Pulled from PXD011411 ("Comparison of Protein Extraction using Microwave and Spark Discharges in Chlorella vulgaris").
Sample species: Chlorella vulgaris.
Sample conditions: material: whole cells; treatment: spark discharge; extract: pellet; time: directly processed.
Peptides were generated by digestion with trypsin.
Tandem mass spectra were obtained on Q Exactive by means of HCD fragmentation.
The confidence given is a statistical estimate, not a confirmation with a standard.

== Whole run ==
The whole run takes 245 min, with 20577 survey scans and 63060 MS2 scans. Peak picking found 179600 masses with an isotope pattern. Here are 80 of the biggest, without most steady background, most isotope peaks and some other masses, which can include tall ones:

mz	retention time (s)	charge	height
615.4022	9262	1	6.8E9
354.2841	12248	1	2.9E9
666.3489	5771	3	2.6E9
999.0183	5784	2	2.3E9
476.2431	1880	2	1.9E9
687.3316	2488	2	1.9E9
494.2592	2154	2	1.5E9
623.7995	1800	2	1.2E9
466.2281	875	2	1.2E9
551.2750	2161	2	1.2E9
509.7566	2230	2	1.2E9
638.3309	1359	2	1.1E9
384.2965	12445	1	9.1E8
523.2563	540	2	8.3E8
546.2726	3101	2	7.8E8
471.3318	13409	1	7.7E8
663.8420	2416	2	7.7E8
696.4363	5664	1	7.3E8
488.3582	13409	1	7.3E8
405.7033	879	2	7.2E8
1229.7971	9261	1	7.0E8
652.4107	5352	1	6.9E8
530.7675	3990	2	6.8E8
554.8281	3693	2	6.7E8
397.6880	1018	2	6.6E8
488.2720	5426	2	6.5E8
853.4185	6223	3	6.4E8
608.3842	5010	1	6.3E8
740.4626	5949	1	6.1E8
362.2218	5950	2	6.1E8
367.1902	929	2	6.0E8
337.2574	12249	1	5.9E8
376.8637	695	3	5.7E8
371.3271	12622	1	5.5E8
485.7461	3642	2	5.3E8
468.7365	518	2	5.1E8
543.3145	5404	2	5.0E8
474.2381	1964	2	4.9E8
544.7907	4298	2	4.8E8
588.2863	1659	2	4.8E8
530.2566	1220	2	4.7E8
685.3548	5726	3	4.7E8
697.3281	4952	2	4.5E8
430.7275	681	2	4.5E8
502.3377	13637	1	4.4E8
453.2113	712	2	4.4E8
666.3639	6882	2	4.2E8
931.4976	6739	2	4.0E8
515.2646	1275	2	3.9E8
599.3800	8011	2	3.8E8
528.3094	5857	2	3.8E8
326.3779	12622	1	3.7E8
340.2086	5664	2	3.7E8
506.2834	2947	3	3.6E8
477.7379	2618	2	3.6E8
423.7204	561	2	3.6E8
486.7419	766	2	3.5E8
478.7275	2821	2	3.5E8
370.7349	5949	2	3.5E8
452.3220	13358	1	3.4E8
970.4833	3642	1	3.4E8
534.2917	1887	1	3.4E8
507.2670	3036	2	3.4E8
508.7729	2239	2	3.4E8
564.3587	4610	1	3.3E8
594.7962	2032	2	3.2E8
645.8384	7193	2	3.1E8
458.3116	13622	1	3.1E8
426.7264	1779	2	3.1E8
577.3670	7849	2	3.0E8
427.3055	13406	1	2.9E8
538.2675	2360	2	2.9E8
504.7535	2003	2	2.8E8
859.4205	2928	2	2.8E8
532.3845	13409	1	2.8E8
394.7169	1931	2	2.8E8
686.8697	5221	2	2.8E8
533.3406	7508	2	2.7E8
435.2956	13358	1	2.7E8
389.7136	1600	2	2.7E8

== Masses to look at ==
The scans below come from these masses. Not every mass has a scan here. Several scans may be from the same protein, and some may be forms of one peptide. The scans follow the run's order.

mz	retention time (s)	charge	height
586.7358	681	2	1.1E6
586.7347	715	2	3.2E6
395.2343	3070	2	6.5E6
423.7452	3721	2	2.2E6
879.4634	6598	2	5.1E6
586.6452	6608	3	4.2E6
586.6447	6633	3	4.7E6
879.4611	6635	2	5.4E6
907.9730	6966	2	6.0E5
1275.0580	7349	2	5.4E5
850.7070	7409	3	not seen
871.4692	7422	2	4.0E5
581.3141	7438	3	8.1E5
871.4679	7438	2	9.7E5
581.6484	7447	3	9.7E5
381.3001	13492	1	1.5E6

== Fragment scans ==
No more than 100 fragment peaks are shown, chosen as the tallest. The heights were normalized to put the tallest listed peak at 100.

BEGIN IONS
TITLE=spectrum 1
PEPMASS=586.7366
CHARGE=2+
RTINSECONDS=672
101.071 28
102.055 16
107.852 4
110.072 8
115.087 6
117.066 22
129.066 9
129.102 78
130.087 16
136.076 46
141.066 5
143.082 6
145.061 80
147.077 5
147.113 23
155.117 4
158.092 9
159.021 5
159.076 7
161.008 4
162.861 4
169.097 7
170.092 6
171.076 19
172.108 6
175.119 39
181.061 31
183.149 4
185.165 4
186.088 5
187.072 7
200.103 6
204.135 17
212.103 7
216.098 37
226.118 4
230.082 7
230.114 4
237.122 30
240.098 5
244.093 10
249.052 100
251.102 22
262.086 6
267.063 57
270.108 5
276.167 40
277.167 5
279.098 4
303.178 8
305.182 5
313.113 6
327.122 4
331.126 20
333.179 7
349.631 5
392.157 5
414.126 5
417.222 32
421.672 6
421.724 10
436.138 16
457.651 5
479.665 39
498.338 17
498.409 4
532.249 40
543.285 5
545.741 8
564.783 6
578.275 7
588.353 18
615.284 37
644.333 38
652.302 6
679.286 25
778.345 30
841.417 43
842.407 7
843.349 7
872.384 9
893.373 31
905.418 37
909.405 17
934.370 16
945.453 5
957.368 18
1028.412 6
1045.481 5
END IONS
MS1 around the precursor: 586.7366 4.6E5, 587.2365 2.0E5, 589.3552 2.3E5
What each peak is:
| m/z | ion |
|---|---|
| 175.119 | y1 |
| 303.178 | y2 |
| 417.222 | y3 |
| 532.249 | y4 |
| 679.286 | y5 |
| 957.368 | y7 |
| 1028.412 | y8 |
| 145.061 | b2 |
| 216.098 | b3 |
| 331.126 | b4 |
| 158.092 | y1-NH3 |
| 615.284 | y5-CH4SO |
| 778.345 | y6-CH4SO |
| 893.373 | y7-CH4SO |
| 313.113 | b4-H2O |
| 117.066 | a2 |
| 244.093 | int. GAD |
| 101.071 | Imm-Q |
| 136.076 | Imm-Y |
Candidate: SGADYM[+15.9949]DNQR
Probability correct: 99%

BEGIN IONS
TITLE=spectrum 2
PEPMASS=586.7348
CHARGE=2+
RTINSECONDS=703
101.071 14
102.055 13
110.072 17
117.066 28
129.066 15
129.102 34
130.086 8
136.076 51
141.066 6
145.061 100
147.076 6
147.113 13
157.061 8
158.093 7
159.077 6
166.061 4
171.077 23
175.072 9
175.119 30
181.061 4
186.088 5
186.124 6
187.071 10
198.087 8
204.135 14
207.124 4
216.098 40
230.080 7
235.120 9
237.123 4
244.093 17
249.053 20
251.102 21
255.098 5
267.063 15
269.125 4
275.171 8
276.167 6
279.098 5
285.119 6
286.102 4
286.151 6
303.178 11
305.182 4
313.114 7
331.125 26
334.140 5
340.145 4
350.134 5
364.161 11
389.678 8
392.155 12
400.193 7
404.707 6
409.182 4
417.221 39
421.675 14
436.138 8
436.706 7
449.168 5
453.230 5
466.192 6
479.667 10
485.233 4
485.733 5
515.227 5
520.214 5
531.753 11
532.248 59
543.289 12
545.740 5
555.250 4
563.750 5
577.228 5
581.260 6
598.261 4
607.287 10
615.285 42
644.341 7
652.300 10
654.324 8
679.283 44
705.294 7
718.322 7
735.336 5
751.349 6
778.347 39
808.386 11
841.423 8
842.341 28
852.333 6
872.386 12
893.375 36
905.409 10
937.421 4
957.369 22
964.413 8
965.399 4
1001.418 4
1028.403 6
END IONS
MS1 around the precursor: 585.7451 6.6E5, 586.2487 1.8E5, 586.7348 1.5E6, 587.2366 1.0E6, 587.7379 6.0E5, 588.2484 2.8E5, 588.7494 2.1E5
The same precursor as scan 1. Shared peaks include scan 1's b4, y1, y2, y3, y4, y5, y7 and y8.
What each peak is:
| m/z | ion |
|---|---|
| 175.119 | y1 |
| 303.178 | y2 |
| 417.221 | y3 |
| 532.248 | y4 |
| 679.283 | y5 |
| 340.145 | y5++ |
| 842.341 | y6 |
| 421.675 | y6++ |
| 957.369 | y7 |
| 1028.403 | y8 |
| 145.061 | b2 |
| 216.098 | b3 |
| 331.125 | b4 |
| 158.093 | y1-NH3 |
| 286.151 | y2-NH3 |
| 400.193 | y3-NH3 |
| 615.285 | y5-CH4SO |
| 778.347 | y6-CH4SO |
| 389.678 | y6-CH4SO++ |
| 893.375 | y7-CH4SO |
| 964.413 | y8-CH4SO |
| 198.087 | b3-H2O |
| 313.114 | b4-H2O |
| 577.228 | b6-CH4SO |
| 117.066 | a2 |
| 129.066 | int. GA |
| 159.077 | int. AD-CO |
| 187.071 | int. AD |
| 244.093 | int. GAD |
| 251.102 | int. DY-CO |
| 279.098 | int. DY |
| 350.134 | int. ADY |
| 101.071 | Imm-Q |
| 136.076 | Imm-Y |
Candidate: SGADYM[+15.9949]DNQR
Probability correct: 99%

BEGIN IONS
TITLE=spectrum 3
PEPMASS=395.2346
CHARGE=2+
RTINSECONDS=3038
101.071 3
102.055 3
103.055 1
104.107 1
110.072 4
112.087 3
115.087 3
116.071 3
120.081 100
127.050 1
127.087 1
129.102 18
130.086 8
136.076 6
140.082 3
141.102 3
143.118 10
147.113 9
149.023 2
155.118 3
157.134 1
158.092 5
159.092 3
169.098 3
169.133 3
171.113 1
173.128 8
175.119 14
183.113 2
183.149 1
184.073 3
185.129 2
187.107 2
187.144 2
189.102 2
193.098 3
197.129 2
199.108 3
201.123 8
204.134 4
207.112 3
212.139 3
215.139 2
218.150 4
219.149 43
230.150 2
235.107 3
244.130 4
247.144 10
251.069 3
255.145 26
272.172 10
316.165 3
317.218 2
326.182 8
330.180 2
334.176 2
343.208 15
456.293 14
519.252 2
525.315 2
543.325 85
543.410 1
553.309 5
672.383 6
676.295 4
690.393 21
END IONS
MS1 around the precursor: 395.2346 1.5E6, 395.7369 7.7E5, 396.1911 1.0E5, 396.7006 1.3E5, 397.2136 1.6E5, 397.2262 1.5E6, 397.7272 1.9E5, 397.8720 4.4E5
What each peak is:
| m/z | ion |
|---|---|
| 175.119 | y1 |
| 272.172 | y2 |
| 343.208 | y3 |
| 456.293 | y4 |
| 543.325 | y5 |
| 690.393 | y6 |
| 247.144 | b2 |
| 334.176 | b3 |
| 158.092 | y1-NH3 |
| 255.145 | y2-NH3 |
| 326.182 | y3-NH3 |
| 525.315 | y5-H2O |
| 672.383 | y6-H2O |
| 316.165 | b3-H2O |
| 219.149 | a2 |
| 141.102 | int. AP-CO |
| 157.134 | int. IA-CO |
| 169.098 | int. AP |
| 173.128 | int. SI-CO |
| 183.113 | int. SI-H2O |
| 185.129 | int. IA |
| 201.123 | int. SI |
| 207.112 | int. FS-CO |
| 235.107 | int. FS |
| 112.087 | Imm-R-NH3 |
| 120.081 | Imm-F |
Candidate: VFSIAPR
Probability correct: 99%

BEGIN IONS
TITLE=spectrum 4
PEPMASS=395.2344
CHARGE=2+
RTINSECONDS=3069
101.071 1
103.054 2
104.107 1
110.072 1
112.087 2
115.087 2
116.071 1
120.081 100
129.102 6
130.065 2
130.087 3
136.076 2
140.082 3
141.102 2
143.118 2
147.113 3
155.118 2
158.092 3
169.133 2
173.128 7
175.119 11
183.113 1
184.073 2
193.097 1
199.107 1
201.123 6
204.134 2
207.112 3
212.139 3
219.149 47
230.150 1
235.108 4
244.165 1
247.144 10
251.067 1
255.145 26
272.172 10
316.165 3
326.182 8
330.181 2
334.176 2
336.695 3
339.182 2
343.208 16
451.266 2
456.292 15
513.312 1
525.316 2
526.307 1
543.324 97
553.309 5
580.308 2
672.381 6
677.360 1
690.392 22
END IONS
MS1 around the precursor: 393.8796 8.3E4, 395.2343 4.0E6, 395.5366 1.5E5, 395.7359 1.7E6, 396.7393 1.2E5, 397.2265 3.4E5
Same precursor as scan 3. Shared peaks include scan 3's b2, b3, y1, y2, y3, y4, y5 and y6.
What each peak is:
| m/z | ion |
|---|---|
| 175.119 | y1 |
| 272.172 | y2 |
| 343.208 | y3 |
| 456.292 | y4 |
| 543.324 | y5 |
| 690.392 | y6 |
| 247.144 | b2 |
| 334.176 | b3 |
| 158.092 | y1-NH3 |
| 255.145 | y2-NH3 |
| 326.182 | y3-NH3 |
| 525.316 | y5-H2O |
| 672.381 | y6-H2O |
| 336.695 | y6-H2O++ |
| 316.165 | b3-H2O |
| 219.149 | a2 |
| 173.128 | int. SI-CO |
| 183.113 | int. SI-H2O |
| 201.123 | int. SI |
| 207.112 | int. FS-CO |
| 235.108 | int. FS |
| 112.087 | Imm-R-NH3 |
| 120.081 | Imm-F |
Candidate: VFSIAPR
Probability correct: 99%

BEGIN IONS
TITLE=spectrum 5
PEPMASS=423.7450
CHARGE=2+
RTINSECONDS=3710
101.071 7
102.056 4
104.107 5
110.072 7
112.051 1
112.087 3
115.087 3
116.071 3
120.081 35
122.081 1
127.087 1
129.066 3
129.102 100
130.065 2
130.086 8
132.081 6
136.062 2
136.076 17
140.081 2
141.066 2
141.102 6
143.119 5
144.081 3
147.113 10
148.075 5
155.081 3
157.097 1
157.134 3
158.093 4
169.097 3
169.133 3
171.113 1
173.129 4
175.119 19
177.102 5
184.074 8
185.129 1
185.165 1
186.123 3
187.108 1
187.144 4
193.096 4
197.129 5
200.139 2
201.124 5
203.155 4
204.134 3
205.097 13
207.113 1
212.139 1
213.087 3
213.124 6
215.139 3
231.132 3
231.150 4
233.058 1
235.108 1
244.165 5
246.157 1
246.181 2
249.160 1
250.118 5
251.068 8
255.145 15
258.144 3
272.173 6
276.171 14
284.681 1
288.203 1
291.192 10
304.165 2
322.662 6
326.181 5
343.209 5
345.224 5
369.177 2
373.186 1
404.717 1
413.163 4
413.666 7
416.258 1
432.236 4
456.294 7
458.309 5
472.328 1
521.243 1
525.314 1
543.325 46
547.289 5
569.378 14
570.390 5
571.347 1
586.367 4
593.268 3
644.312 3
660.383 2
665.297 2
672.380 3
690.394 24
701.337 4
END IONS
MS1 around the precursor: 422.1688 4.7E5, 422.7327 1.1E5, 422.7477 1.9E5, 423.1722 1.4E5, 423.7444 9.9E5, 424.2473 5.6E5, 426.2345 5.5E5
Relative to scan 3, this peptide measures about 57.02 Da heavier. The peaks in common include that scan's y1, y2, y3, y4, y5 and y6. Shifted by that mass: that scan's b2 to 304.165.
What each peak is:
| m/z | ion |
|---|---|
| 175.119 | y1 |
| 272.173 | y2 |
| 343.209 | y3 |
| 456.294 | y4 |
| 543.325 | y5 |
| 690.394 | y6 |
| 157.097 | b1 |
| 304.165 | b2 |
| 158.093 | y1-NH3 |
| 255.145 | y2-NH3 |
| 326.181 | y3-NH3 |
| 525.314 | y5-H2O |
| 373.186 | b3-H2O |
| 129.102 | a1 |
| 276.171 | a2 |
| 141.102 | int. AP-CO |
| 157.134 | int. IA-CO |
| 169.097 | int. AP |
| 173.129 | int. SI-CO |
| 185.129 | int. IA |
| 201.124 | int. SI |
| 207.113 | int. FS-CO |
| 235.108 | int. FS |
| 112.087 | Imm-R-NH3 |
| 120.081 | Imm-F |
Candidate: [+57.0215]-VFSIAPR
Probability correct: 85%

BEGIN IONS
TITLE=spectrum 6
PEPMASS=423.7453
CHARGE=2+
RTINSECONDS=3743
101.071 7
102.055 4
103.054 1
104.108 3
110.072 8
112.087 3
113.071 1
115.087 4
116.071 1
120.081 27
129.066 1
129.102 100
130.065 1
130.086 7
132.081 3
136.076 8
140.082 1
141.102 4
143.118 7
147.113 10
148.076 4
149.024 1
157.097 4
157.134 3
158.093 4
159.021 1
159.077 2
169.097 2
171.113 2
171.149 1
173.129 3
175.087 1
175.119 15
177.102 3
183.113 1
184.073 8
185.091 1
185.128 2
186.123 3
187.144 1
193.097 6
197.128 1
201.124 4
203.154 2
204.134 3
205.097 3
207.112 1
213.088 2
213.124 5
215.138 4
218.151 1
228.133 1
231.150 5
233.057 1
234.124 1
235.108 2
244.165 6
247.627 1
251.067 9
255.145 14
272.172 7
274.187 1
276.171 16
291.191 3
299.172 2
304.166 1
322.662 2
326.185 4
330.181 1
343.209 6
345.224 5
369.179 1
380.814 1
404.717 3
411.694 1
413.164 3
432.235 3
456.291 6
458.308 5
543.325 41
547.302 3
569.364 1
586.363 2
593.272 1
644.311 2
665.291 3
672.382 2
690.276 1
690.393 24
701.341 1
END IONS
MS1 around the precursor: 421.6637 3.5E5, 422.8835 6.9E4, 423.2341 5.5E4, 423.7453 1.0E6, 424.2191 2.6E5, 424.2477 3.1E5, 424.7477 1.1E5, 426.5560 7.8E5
The same precursor as scan 5. The peaks in common include scan 5's b1, b2, y1, y2, y3, y4, y5 and y6.
What each peak is:
| m/z | ion |
|---|---|
| 175.119 | y1 |
| 272.172 | y2 |
| 343.209 | y3 |
| 456.291 | y4 |
| 543.325 | y5 |
| 690.393 | y6 |
| 157.097 | b1 |
| 304.166 | b2 |
| 158.093 | y1-NH3 |
| 255.145 | y2-NH3 |
| 326.185 | y3-NH3 |
| 129.102 | a1 |
| 276.171 | a2 |
| 141.102 | int. AP-CO |
| 157.134 | int. IA-CO |
| 169.097 | int. AP |
| 173.129 | int. SI-CO |
| 183.113 | int. SI-H2O |
| 185.128 | int. IA |
| 201.124 | int. SI |
| 207.112 | int. FS-CO |
| 235.108 | int. FS |
| 112.087 | Imm-R-NH3 |
| 120.081 | Imm-F |
Candidate: [+57.0215]-VFSIAPR
Probability correct: 90%

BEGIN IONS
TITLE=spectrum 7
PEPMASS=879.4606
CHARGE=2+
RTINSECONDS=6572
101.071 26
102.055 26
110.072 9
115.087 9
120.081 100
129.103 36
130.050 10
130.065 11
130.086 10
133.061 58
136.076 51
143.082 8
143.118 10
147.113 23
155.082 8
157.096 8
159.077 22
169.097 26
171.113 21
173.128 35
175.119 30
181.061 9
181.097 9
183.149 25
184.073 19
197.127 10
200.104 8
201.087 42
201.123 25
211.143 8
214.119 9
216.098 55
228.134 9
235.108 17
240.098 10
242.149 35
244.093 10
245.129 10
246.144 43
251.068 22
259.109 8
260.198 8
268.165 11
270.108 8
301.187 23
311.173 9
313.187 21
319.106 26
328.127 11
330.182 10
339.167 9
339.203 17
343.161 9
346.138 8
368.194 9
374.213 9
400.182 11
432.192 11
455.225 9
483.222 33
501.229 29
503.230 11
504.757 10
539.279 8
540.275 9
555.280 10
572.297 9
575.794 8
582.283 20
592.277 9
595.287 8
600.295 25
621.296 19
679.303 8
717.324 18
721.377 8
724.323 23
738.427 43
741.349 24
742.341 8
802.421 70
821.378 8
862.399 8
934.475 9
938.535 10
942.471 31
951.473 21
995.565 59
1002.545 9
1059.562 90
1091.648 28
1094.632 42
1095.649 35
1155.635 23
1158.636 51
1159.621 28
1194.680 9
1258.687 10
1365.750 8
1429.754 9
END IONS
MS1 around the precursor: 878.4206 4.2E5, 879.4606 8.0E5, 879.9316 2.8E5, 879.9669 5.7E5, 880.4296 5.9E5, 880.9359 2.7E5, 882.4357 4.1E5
What each peak is:
| m/z | ion |
|---|---|
| 175.119 | y1 |
| 374.213 | y3 |
| 592.277 | y5 |
| 802.421 | y7 |
| 1002.545 | y9 |
| 1059.562 | y10 |
| 1158.636 | y11 |
| 1429.754 | y14 |
| 159.077 | b2 |
| 216.098 | b3 |
| 501.229 | b6 |
| 600.295 | b7 |
| 738.427 | y7-CH4SO |
| 938.535 | y9-CH4SO |
| 995.565 | y10-CH4SO |
| 1094.632 | y11-CH4SO |
| 1365.750 | y14-CH4SO |
| 311.173 | b4-H2O |
| 368.194 | b5-H2O |
| 483.222 | b6-H2O |
| 582.283 | b7-H2O |
| 228.134 | int. GGL |
| 343.161 | int. GLGD |
| 101.071 | Imm-Q |
Candidate: TGGLGDVVGSLPIAM[+15.9949]AQR
Probability correct: 99%

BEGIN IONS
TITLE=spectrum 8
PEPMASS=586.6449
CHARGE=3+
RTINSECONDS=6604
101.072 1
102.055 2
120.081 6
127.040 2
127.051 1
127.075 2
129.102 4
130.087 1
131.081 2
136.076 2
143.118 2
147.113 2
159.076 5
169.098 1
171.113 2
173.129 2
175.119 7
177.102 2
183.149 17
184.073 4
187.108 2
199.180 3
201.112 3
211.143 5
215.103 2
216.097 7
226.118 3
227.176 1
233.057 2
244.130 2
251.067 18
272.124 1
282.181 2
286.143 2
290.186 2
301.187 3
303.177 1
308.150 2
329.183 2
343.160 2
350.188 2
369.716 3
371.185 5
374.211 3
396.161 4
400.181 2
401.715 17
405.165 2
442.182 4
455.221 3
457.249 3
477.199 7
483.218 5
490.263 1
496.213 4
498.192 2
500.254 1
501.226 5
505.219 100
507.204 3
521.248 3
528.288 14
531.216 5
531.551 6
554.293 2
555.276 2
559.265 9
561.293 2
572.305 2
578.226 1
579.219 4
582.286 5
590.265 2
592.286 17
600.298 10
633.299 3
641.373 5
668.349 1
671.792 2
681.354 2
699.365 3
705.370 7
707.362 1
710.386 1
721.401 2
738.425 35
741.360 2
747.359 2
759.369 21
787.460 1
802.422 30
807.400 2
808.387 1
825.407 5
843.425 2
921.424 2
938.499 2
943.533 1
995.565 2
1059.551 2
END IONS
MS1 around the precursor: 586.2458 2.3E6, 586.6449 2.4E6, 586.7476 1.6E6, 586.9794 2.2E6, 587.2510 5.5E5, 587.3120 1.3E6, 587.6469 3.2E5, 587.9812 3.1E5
Same neutral mass as scan 7, at another charge. Recurring here: that scan's b3, b6, b7, y1, y3, y5, y7 and y10.
What each peak is:
| m/z | ion |
|---|---|
| 175.119 | y1 |
| 303.177 | y2 |
| 374.211 | y3 |
| 521.248 | y4 |
| 592.286 | y5 |
| 705.370 | y6 |
| 802.422 | y7 |
| 401.715 | y7++ |
| 1059.551 | y10 |
| 159.076 | b2 |
| 216.097 | b3 |
| 329.183 | b4 |
| 501.226 | b6 |
| 600.298 | b7 |
| 699.365 | b8 |
| 843.425 | b10 |
| 457.249 | y4-CH4SO |
| 528.288 | y5-CH4SO |
| 641.373 | y6-CH4SO |
| 738.425 | y7-CH4SO |
| 369.716 | y7-CH4SO++ |
| 995.565 | y10-CH4SO |
| 483.218 | b6-H2O |
| 582.286 | b7-H2O |
| 681.354 | b8-H2O |
| 825.407 | b10-H2O |
| 938.499 | b11-H2O |
| 131.081 | a2 |
| 301.187 | a4 |
| 572.305 | a7 |
| 226.118 | int. VGS-H2O |
| 244.130 | int. VGS |
| 272.124 | int. GDV |
| 282.181 | int. PIA |
| 343.160 | int. GLGD |
| 500.254 | int. PIAM[+15.9949]A |
| 101.072 | Imm-Q |
Candidate: TGGLGDVVGSLPIAM[+15.9949]AQR
Probability correct: 99%

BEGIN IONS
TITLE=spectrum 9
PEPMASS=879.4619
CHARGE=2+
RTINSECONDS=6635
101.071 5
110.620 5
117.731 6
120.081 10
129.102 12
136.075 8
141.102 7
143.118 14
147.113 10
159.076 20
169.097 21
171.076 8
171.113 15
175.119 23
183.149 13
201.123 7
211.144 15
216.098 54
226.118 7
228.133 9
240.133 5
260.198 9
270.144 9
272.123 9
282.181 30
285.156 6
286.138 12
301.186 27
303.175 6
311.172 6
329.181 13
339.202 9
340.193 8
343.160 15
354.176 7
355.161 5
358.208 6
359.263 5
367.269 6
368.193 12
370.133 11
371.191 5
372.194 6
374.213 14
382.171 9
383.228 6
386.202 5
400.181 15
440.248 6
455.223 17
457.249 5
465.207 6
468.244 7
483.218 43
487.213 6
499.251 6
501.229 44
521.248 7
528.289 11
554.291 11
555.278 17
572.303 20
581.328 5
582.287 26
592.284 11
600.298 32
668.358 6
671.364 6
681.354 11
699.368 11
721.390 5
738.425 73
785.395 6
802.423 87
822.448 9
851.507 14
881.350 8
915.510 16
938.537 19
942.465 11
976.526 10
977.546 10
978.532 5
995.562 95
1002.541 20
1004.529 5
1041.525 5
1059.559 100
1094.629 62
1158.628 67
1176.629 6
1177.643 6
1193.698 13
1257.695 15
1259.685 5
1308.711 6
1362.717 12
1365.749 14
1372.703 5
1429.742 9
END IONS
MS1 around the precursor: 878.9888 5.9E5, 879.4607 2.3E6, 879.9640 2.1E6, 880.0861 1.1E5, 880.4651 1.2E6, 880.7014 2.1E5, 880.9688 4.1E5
Same precursor as scan 7. The peaks in common include scan 7's y1, y3, y5, y7, y9, y10, y11 and y14.
What each peak is:
| m/z | ion |
|---|---|
| 175.119 | y1 |
| 303.175 | y2 |
| 374.213 | y3 |
| 521.248 | y4 |
| 592.284 | y5 |
| 802.423 | y7 |
| 915.510 | y8 |
| 1002.541 | y9 |
| 1059.559 | y10 |
| 1158.628 | y11 |
| 1257.695 | y12 |
| 1429.742 | y14 |
| 159.076 | b2 |
| 216.098 | b3 |
| 329.181 | b4 |
| 386.202 | b5 |
| 501.229 | b6 |
| 600.298 | b7 |
| 699.368 | b8 |
| 457.249 | y4-CH4SO |
| 528.289 | y5-CH4SO |
| 738.425 | y7-CH4SO |
| 785.395 | y7-NH3 |
| 851.507 | y8-CH4SO |
| 938.537 | y9-CH4SO |
| 995.562 | y10-CH4SO |
| 1094.629 | y11-CH4SO |
| 1193.698 | y12-CH4SO |
| 1365.749 | y14-CH4SO |
| 311.172 | b4-H2O |
| 368.193 | b5-H2O |
| 483.218 | b6-H2O |
| 582.287 | b7-H2O |
| 681.354 | b8-H2O |
| 301.186 | a4 |
| 358.208 | a5 |
| 572.303 | a7 |
| 143.118 | int. GL-CO |
| 171.113 | int. GL |
| 201.123 | int. SL |
| 228.133 | int. GGL |
| 272.123 | int. GDV |
| 285.156 | int. GGLG |
| 286.138 | int. LGD |
| 343.160 | int. GLGD |
| 371.191 | int. GDVV |
| 101.071 | Imm-Q |
Candidate: TGGLGDVVGSLPIAM[+15.9949]AQR
Probability correct: 99%
Probable co-eluting peptide: IPALGESISDGTVSAVLK (2+, m/z 878.99): y1 147.113, b2 211.144, y2 260.198, b3 282.181, y3 359.263, b6 581.328, b7 668.358, y10 976.526, y14 1362.717

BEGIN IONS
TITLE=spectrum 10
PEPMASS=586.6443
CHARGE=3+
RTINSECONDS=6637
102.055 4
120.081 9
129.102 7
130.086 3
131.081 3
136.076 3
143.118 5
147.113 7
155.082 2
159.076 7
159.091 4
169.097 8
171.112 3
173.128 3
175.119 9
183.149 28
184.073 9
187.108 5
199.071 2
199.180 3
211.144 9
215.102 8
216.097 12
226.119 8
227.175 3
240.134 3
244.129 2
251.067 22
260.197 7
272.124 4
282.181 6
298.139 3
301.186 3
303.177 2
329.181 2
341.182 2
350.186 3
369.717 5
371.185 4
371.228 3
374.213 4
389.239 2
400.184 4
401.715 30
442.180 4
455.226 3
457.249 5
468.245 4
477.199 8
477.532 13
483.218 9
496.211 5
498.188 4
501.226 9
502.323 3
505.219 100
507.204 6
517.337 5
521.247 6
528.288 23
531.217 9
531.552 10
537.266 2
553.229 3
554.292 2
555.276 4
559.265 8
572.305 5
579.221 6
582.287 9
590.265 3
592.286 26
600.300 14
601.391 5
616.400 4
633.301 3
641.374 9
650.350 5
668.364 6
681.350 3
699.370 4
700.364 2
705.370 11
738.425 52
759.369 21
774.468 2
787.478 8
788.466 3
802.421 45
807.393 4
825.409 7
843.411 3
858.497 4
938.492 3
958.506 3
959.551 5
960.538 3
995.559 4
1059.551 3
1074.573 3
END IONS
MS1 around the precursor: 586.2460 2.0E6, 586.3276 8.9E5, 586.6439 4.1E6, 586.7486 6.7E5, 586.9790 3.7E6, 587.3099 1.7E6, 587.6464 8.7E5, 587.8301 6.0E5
The same precursor as scan 8. Shared peaks include scan 8's y2, y3, y4, y5, y6, y7, y7++ and y10.
What each peak is:
| m/z | ion |
|---|---|
| 175.119 | y1 |
| 303.177 | y2 |
| 374.213 | y3 |
| 521.247 | y4 |
| 592.286 | y5 |
| 705.370 | y6 |
| 802.421 | y7 |
| 401.715 | y7++ |
| 1059.551 | y10 |
| 159.076 | b2 |
| 216.097 | b3 |
| 329.181 | b4 |
| 501.226 | b6 |
| 600.300 | b7 |
| 699.370 | b8 |
| 843.411 | b10 |
| 457.249 | y4-CH4SO |
| 528.288 | y5-CH4SO |
| 641.374 | y6-CH4SO |
| 738.425 | y7-CH4SO |
| 369.717 | y7-CH4SO++ |
| 995.559 | y10-CH4SO |
| 483.218 | b6-H2O |
| 582.287 | b7-H2O |
| 681.350 | b8-H2O |
| 825.409 | b10-H2O |
| 938.492 | b11-H2O |
| 131.081 | a2 |
| 301.186 | a4 |
| 572.305 | a7 |
| 226.119 | int. VGS-H2O |
| 244.129 | int. VGS |
| 272.124 | int. GDV |
| 282.181 | int. PIA |
Candidate: TGGLGDVVGSLPIAM[+15.9949]AQR
Probability correct: 99%

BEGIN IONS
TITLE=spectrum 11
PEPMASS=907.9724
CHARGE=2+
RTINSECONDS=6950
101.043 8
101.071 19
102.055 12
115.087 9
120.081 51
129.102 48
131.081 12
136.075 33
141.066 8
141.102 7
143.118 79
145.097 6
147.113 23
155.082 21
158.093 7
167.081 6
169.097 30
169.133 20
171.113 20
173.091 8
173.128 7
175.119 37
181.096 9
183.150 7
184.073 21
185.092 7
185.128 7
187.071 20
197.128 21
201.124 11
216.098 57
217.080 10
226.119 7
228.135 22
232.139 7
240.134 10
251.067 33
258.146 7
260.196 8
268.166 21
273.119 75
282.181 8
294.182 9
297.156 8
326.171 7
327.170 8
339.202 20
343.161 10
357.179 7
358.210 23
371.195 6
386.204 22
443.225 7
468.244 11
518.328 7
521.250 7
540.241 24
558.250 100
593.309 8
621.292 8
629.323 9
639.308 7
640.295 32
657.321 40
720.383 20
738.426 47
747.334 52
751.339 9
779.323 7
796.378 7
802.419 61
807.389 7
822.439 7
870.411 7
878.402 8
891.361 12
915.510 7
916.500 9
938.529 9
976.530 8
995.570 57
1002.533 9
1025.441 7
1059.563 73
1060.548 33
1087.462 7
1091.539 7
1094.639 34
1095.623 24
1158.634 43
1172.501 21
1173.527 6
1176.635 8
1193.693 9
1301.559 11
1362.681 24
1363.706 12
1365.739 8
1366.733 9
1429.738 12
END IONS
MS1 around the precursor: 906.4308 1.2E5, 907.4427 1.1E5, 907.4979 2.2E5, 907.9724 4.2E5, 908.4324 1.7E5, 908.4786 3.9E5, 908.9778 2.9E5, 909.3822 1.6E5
Relative to scan 8, the neutral mass is about 57.02 Da heavier. Recurring here: scan 8's y1, y4, y7 and y10. Shifted by that mass: that scan's b2 to 216.098, b3 to 273.119, b4 to 386.204, b6 to 558.250, b7 to 657.321.
What each peak is:
| m/z | ion |
|---|---|
| 175.119 | y1 |
| 521.250 | y4 |
| 802.419 | y7 |
| 915.510 | y8 |
| 1002.533 | y9 |
| 1059.563 | y10 |
| 1158.634 | y11 |
| 1429.738 | y14 |
| 216.098 | b2 |
| 273.119 | b3 |
| 386.204 | b4 |
| 443.225 | b5 |
| 558.250 | b6 |
| 657.321 | b7 |
| 158.093 | y1-NH3 |
| 738.426 | y7-CH4SO |
| 995.570 | y10-CH4SO |
| 1094.639 | y11-CH4SO |
| 1193.693 | y12-CH4SO |
| 540.241 | b6-H2O |
| 639.308 | b7-H2O |
| 131.081 | a1 |
| 358.210 | a4 |
| 629.323 | a7 |
| 228.135 | int. GGL |
| 240.134 | int. GSL-H2O |
| 258.146 | int. GSL |
| 282.181 | int. PIA |
| 343.161 | int. GLGD |
| 371.195 | int. GDVV |
| 101.071 | Imm-Q |
Candidate: [+57.0215]-TGGLGDVVGSLPIAM[+15.9949]AQR
Probability correct: 70%

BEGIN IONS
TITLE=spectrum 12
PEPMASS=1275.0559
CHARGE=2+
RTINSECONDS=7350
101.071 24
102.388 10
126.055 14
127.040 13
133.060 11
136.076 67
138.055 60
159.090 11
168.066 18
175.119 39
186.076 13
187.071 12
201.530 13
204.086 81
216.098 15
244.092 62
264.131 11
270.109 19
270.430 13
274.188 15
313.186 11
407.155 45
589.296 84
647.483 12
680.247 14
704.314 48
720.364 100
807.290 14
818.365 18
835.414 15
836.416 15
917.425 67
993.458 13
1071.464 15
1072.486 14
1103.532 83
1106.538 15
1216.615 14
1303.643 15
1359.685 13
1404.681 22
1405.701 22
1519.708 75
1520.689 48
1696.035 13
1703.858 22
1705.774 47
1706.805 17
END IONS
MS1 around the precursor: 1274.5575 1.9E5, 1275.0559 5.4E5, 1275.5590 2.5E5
What each peak is:
| m/z | ion |
|---|---|
| 175.119 | y1 |
| 274.188 | y2 |
| 589.296 | y5 |
| 704.314 | y6 |
| 917.425 | y8 |
| 1103.532 | y10 |
| 1216.615 | y11 |
| 1303.643 | y12 |
| 1404.681 | y13 |
| 1519.708 | y14 |
| 1705.774 | y15 |
| 1071.464 | y19++ |
| 407.155 | b3 |
| 187.071 | int. DA |
| 216.098 | int. DQ-CO |
| 244.092 | int. DQ |
| 313.186 | int. VNV |
| 101.071 | Imm-Q |
| 136.076 | Imm-Y |
| 159.090 | Imm-W |
Candidate: YDQYSDAWDTSLSVNVDGEEVR selected as M+1
Probability correct: 99%

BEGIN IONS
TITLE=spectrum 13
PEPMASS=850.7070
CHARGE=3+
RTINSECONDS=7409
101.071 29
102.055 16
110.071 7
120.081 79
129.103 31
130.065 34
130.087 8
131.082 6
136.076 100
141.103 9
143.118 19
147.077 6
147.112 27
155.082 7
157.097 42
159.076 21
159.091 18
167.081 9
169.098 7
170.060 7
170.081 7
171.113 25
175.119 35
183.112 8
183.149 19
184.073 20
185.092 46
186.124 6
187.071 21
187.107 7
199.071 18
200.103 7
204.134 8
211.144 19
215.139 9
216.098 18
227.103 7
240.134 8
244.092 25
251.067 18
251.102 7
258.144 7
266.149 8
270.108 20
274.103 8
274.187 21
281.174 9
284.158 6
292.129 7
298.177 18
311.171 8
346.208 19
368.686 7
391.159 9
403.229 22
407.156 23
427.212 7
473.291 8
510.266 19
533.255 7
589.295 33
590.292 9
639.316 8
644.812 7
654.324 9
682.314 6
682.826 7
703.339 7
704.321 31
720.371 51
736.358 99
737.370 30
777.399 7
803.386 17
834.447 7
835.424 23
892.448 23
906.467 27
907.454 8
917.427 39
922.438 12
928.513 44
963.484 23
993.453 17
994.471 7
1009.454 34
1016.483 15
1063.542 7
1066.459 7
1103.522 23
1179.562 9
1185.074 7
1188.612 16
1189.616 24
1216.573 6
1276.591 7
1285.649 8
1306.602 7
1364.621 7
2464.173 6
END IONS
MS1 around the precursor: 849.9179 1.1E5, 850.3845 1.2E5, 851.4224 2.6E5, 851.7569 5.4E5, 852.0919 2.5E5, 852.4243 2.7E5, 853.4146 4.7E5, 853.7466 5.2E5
What each peak is:
| m/z | ion |
|---|---|
| 175.119 | y1 |
| 274.187 | y2 |
| 403.229 | y3 |
| 589.295 | y5 |
| 704.321 | y6 |
| 803.386 | y7 |
| 917.427 | y8 |
| 1016.483 | y9 |
| 1103.522 | y10 |
| 407.156 | b3 |
| 1285.649 | y12-H2O |
| 251.102 | a2 |
| 274.103 | int. SDA |
| 101.071 | Imm-Q |
| 102.055 | Imm-E |
| 136.076 | Imm-Y |
| 159.091 | Imm-W |
Candidate: YDQYSDAWDTSLSVNVDGEEVR selected as M+2
Probability correct: 90%

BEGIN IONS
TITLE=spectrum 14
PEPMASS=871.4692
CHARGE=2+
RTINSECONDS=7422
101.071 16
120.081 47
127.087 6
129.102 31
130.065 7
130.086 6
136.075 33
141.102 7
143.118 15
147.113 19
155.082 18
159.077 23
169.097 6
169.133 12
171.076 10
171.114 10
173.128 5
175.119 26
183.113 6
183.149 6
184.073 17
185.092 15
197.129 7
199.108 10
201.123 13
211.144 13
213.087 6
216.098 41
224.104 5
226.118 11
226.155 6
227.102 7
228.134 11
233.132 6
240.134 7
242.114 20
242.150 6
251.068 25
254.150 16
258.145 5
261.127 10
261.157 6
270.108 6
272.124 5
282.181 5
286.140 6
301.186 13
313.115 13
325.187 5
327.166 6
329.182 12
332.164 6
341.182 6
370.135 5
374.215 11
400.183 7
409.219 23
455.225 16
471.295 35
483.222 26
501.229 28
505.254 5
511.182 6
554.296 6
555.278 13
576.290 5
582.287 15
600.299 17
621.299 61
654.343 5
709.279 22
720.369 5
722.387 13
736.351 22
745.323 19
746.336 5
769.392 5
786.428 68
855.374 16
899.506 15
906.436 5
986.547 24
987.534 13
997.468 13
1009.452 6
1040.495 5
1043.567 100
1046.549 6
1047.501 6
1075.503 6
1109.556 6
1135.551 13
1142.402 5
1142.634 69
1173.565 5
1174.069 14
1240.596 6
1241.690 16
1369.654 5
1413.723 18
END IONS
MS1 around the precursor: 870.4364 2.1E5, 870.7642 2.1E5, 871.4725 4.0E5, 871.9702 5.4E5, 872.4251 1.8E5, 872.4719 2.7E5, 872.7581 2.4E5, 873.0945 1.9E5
Against scan 7, this peptide measures about 15.98 Da lighter. Recurring here: that scan's b2, b3, b6, b7, y1 and y3. Shifted by that mass: that scan's y5 to 576.290, y7 to 786.428, y9 to 986.547, y10 to 1043.567, y11 to 1142.634.
What each peak is:
| m/z | ion |
|---|---|
| 175.119 | y1 |
| 374.215 | y3 |
| 505.254 | y4 |
| 576.290 | y5 |
| 786.428 | y7 |
| 899.506 | y8 |
| 986.547 | y9 |
| 1043.567 | y10 |
| 1142.634 | y11 |
| 159.077 | b2 |
| 216.098 | b3 |
| 329.182 | b4 |
| 501.229 | b6 |
| 600.299 | b7 |
| 483.222 | b6-H2O |
| 582.287 | b7-H2O |
| 301.186 | a4 |
| 228.134 | int. GGL |
| 240.134 | int. GSL-H2O |
| 258.145 | int. GSL |
| 272.124 | int. GDV |
| 282.181 | int. PIA |
| 286.140 | int. LGD |
| 101.071 | Imm-Q |
Candidate: TGGLGDVVGSLPIAMAQR
Probability correct: 99%

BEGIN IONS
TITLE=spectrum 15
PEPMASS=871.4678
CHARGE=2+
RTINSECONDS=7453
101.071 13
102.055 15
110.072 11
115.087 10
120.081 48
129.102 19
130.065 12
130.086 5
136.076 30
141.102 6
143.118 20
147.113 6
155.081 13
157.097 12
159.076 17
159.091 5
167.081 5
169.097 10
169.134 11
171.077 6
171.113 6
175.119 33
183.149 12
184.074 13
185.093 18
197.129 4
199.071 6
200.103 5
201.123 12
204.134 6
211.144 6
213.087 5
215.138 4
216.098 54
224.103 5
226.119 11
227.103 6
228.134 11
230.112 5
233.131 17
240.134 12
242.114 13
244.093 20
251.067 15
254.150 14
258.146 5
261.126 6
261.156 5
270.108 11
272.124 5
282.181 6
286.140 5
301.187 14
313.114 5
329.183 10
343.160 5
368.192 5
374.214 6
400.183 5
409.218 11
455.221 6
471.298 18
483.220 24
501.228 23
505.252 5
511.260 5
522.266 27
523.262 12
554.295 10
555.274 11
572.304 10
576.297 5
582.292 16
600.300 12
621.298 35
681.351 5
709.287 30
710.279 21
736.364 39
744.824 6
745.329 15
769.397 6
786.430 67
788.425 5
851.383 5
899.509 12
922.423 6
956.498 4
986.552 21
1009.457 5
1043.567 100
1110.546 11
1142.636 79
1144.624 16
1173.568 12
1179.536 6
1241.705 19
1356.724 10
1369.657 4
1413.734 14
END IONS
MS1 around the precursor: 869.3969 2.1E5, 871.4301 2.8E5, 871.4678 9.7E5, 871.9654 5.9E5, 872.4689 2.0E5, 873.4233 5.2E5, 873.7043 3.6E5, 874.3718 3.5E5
Same precursor as scan 14. Recurring here: scan 14's y3, y4, y5, y7, y8, y9, y10 and y11.
What each peak is:
| m/z | ion |
|---|---|
| 175.119 | y1 |
| 374.214 | y3 |
| 505.252 | y4 |
| 576.297 | y5 |
| 786.430 | y7 |
| 899.509 | y8 |
| 986.552 | y9 |
| 1043.567 | y10 |
| 1142.636 | y11 |
| 1241.705 | y12 |
| 1356.724 | y13 |
| 1413.734 | y14 |
| 159.076 | b2 |
| 216.098 | b3 |
| 329.183 | b4 |
| 501.228 | b6 |
| 600.300 | b7 |
| 956.498 | b11 |
| 769.397 | y7-NH3 |
| 368.192 | b5-H2O |
| 483.220 | b6-H2O |
| 582.292 | b7-H2O |
| 681.351 | b8-H2O |
| 301.187 | a4 |
| 572.304 | a7 |
| 228.134 | int. GGL |
| 240.134 | int. GSL-H2O |
| 258.146 | int. GSL |
| 272.124 | int. GDV |
| 282.181 | int. PIA |
| 286.140 | int. LGD |
| 343.160 | int. GLGD |
| 101.071 | Imm-Q |
Candidate: TGGLGDVVGSLPIAMAQR
Probability correct: 99%

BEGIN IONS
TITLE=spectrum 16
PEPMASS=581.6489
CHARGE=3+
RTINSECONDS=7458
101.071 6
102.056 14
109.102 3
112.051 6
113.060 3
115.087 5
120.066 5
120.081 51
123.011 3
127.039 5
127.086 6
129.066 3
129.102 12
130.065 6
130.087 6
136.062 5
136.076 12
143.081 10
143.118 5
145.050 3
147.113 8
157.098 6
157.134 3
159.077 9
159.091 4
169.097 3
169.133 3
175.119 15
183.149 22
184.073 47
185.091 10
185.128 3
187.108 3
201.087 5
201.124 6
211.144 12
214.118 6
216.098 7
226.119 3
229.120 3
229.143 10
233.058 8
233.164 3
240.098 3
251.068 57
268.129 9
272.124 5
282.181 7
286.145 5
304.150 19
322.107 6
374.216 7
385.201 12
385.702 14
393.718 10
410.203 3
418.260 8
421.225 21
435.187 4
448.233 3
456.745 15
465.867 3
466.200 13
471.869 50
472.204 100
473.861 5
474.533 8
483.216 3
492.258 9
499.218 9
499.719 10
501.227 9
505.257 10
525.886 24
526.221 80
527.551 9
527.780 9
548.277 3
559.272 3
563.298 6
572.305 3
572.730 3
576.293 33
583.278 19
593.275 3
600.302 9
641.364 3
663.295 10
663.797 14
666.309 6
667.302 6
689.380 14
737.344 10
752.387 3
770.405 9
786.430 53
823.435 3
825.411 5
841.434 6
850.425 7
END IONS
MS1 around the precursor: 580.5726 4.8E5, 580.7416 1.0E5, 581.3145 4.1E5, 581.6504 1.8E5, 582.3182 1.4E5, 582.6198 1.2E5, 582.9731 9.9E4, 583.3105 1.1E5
What each peak is:
| m/z | ion |
|---|---|
| 175.119 | y1 |
| 374.216 | y3 |
| 505.257 | y4 |
| 576.293 | y5 |
| 689.380 | y6 |
| 786.430 | y7 |
| 393.718 | y7++ |
| 159.077 | b2 |
| 216.098 | b3 |
| 501.227 | b6 |
| 600.302 | b7 |
| 559.272 | y5-NH3 |
| 385.201 | y7-NH3++ |
| 483.216 | b6-H2O |
| 825.411 | b10-H2O |
| 572.305 | a7 |
| 101.071 | Imm-Q |
| 385.702 | y7-NH3++ M+1 |
Candidate: TGGLGDVVGSLPIAMAQR selected as M+1
Probability correct: 99%

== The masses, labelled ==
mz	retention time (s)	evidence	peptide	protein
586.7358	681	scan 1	SGADYM[+15.9949]DNQR	Starch synthase, chloroplastic/amyloplastic (A0A9D4TWM7)
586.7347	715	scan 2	SGADYM[+15.9949]DNQR	Starch synthase, chloroplastic/amyloplastic (A0A9D4TWM7)
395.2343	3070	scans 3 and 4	VFSIAPR	Starch synthase, chloroplastic/amyloplastic (A0A9D4TWM7)
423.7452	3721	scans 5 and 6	[+57.0215]-VFSIAPR	Starch synthase, chloroplastic/amyloplastic (A0A9D4TWM7)
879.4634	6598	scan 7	TGGLGDVVGSLPIAM[+15.9949]AQR	Starch synthase, chloroplastic/amyloplastic (A0A9D4TWM7)
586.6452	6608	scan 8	TGGLGDVVGSLPIAM[+15.9949]AQR	Starch synthase, chloroplastic/amyloplastic (A0A9D4TWM7)
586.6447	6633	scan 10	TGGLGDVVGSLPIAM[+15.9949]AQR	Starch synthase, chloroplastic/amyloplastic (A0A9D4TWM7)
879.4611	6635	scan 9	TGGLGDVVGSLPIAM[+15.9949]AQR	Starch synthase, chloroplastic/amyloplastic (A0A9D4TWM7)
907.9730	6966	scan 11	[+57.0215]-TGGLGDVVGSLPIAM[+15.9949]AQR (uncertain)	Starch synthase, chloroplastic/amyloplastic (A0A9D4TWM7), if the peptide is right
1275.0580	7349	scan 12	YDQYSDAWDTSLSVNVDGEEVR selected as M+1	Starch synthase, chloroplastic/amyloplastic (A0A9D4TWM7)
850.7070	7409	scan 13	YDQYSDAWDTSLSVNVDGEEVR selected as M+2	Starch synthase, chloroplastic/amyloplastic (A0A9D4TWM7)
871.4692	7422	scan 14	TGGLGDVVGSLPIAMAQR	Starch synthase, chloroplastic/amyloplastic (A0A9D4TWM7)
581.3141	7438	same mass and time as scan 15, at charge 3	TGGLGDVVGSLPIAMAQR	Starch synthase, chloroplastic/amyloplastic (A0A9D4TWM7)
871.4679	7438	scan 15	TGGLGDVVGSLPIAMAQR	Starch synthase, chloroplastic/amyloplastic (A0A9D4TWM7)
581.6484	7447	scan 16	TGGLGDVVGSLPIAMAQR selected as M+1	Starch synthase, chloroplastic/amyloplastic (A0A9D4TWM7)
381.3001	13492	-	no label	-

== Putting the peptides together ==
- Scans 1, 2, 3, 4, 5, 6, 7, 8, 9, 10, 12, 13, 14, 15 and 16: 4 peptides of Starch synthase, chloroplastic/amyloplastic (D9Q98_001920, A0A9D4TWM7). These scans cover residues 87-104, 108-136 and 172-181 of its 601 residues. Scan 11 may belong here too.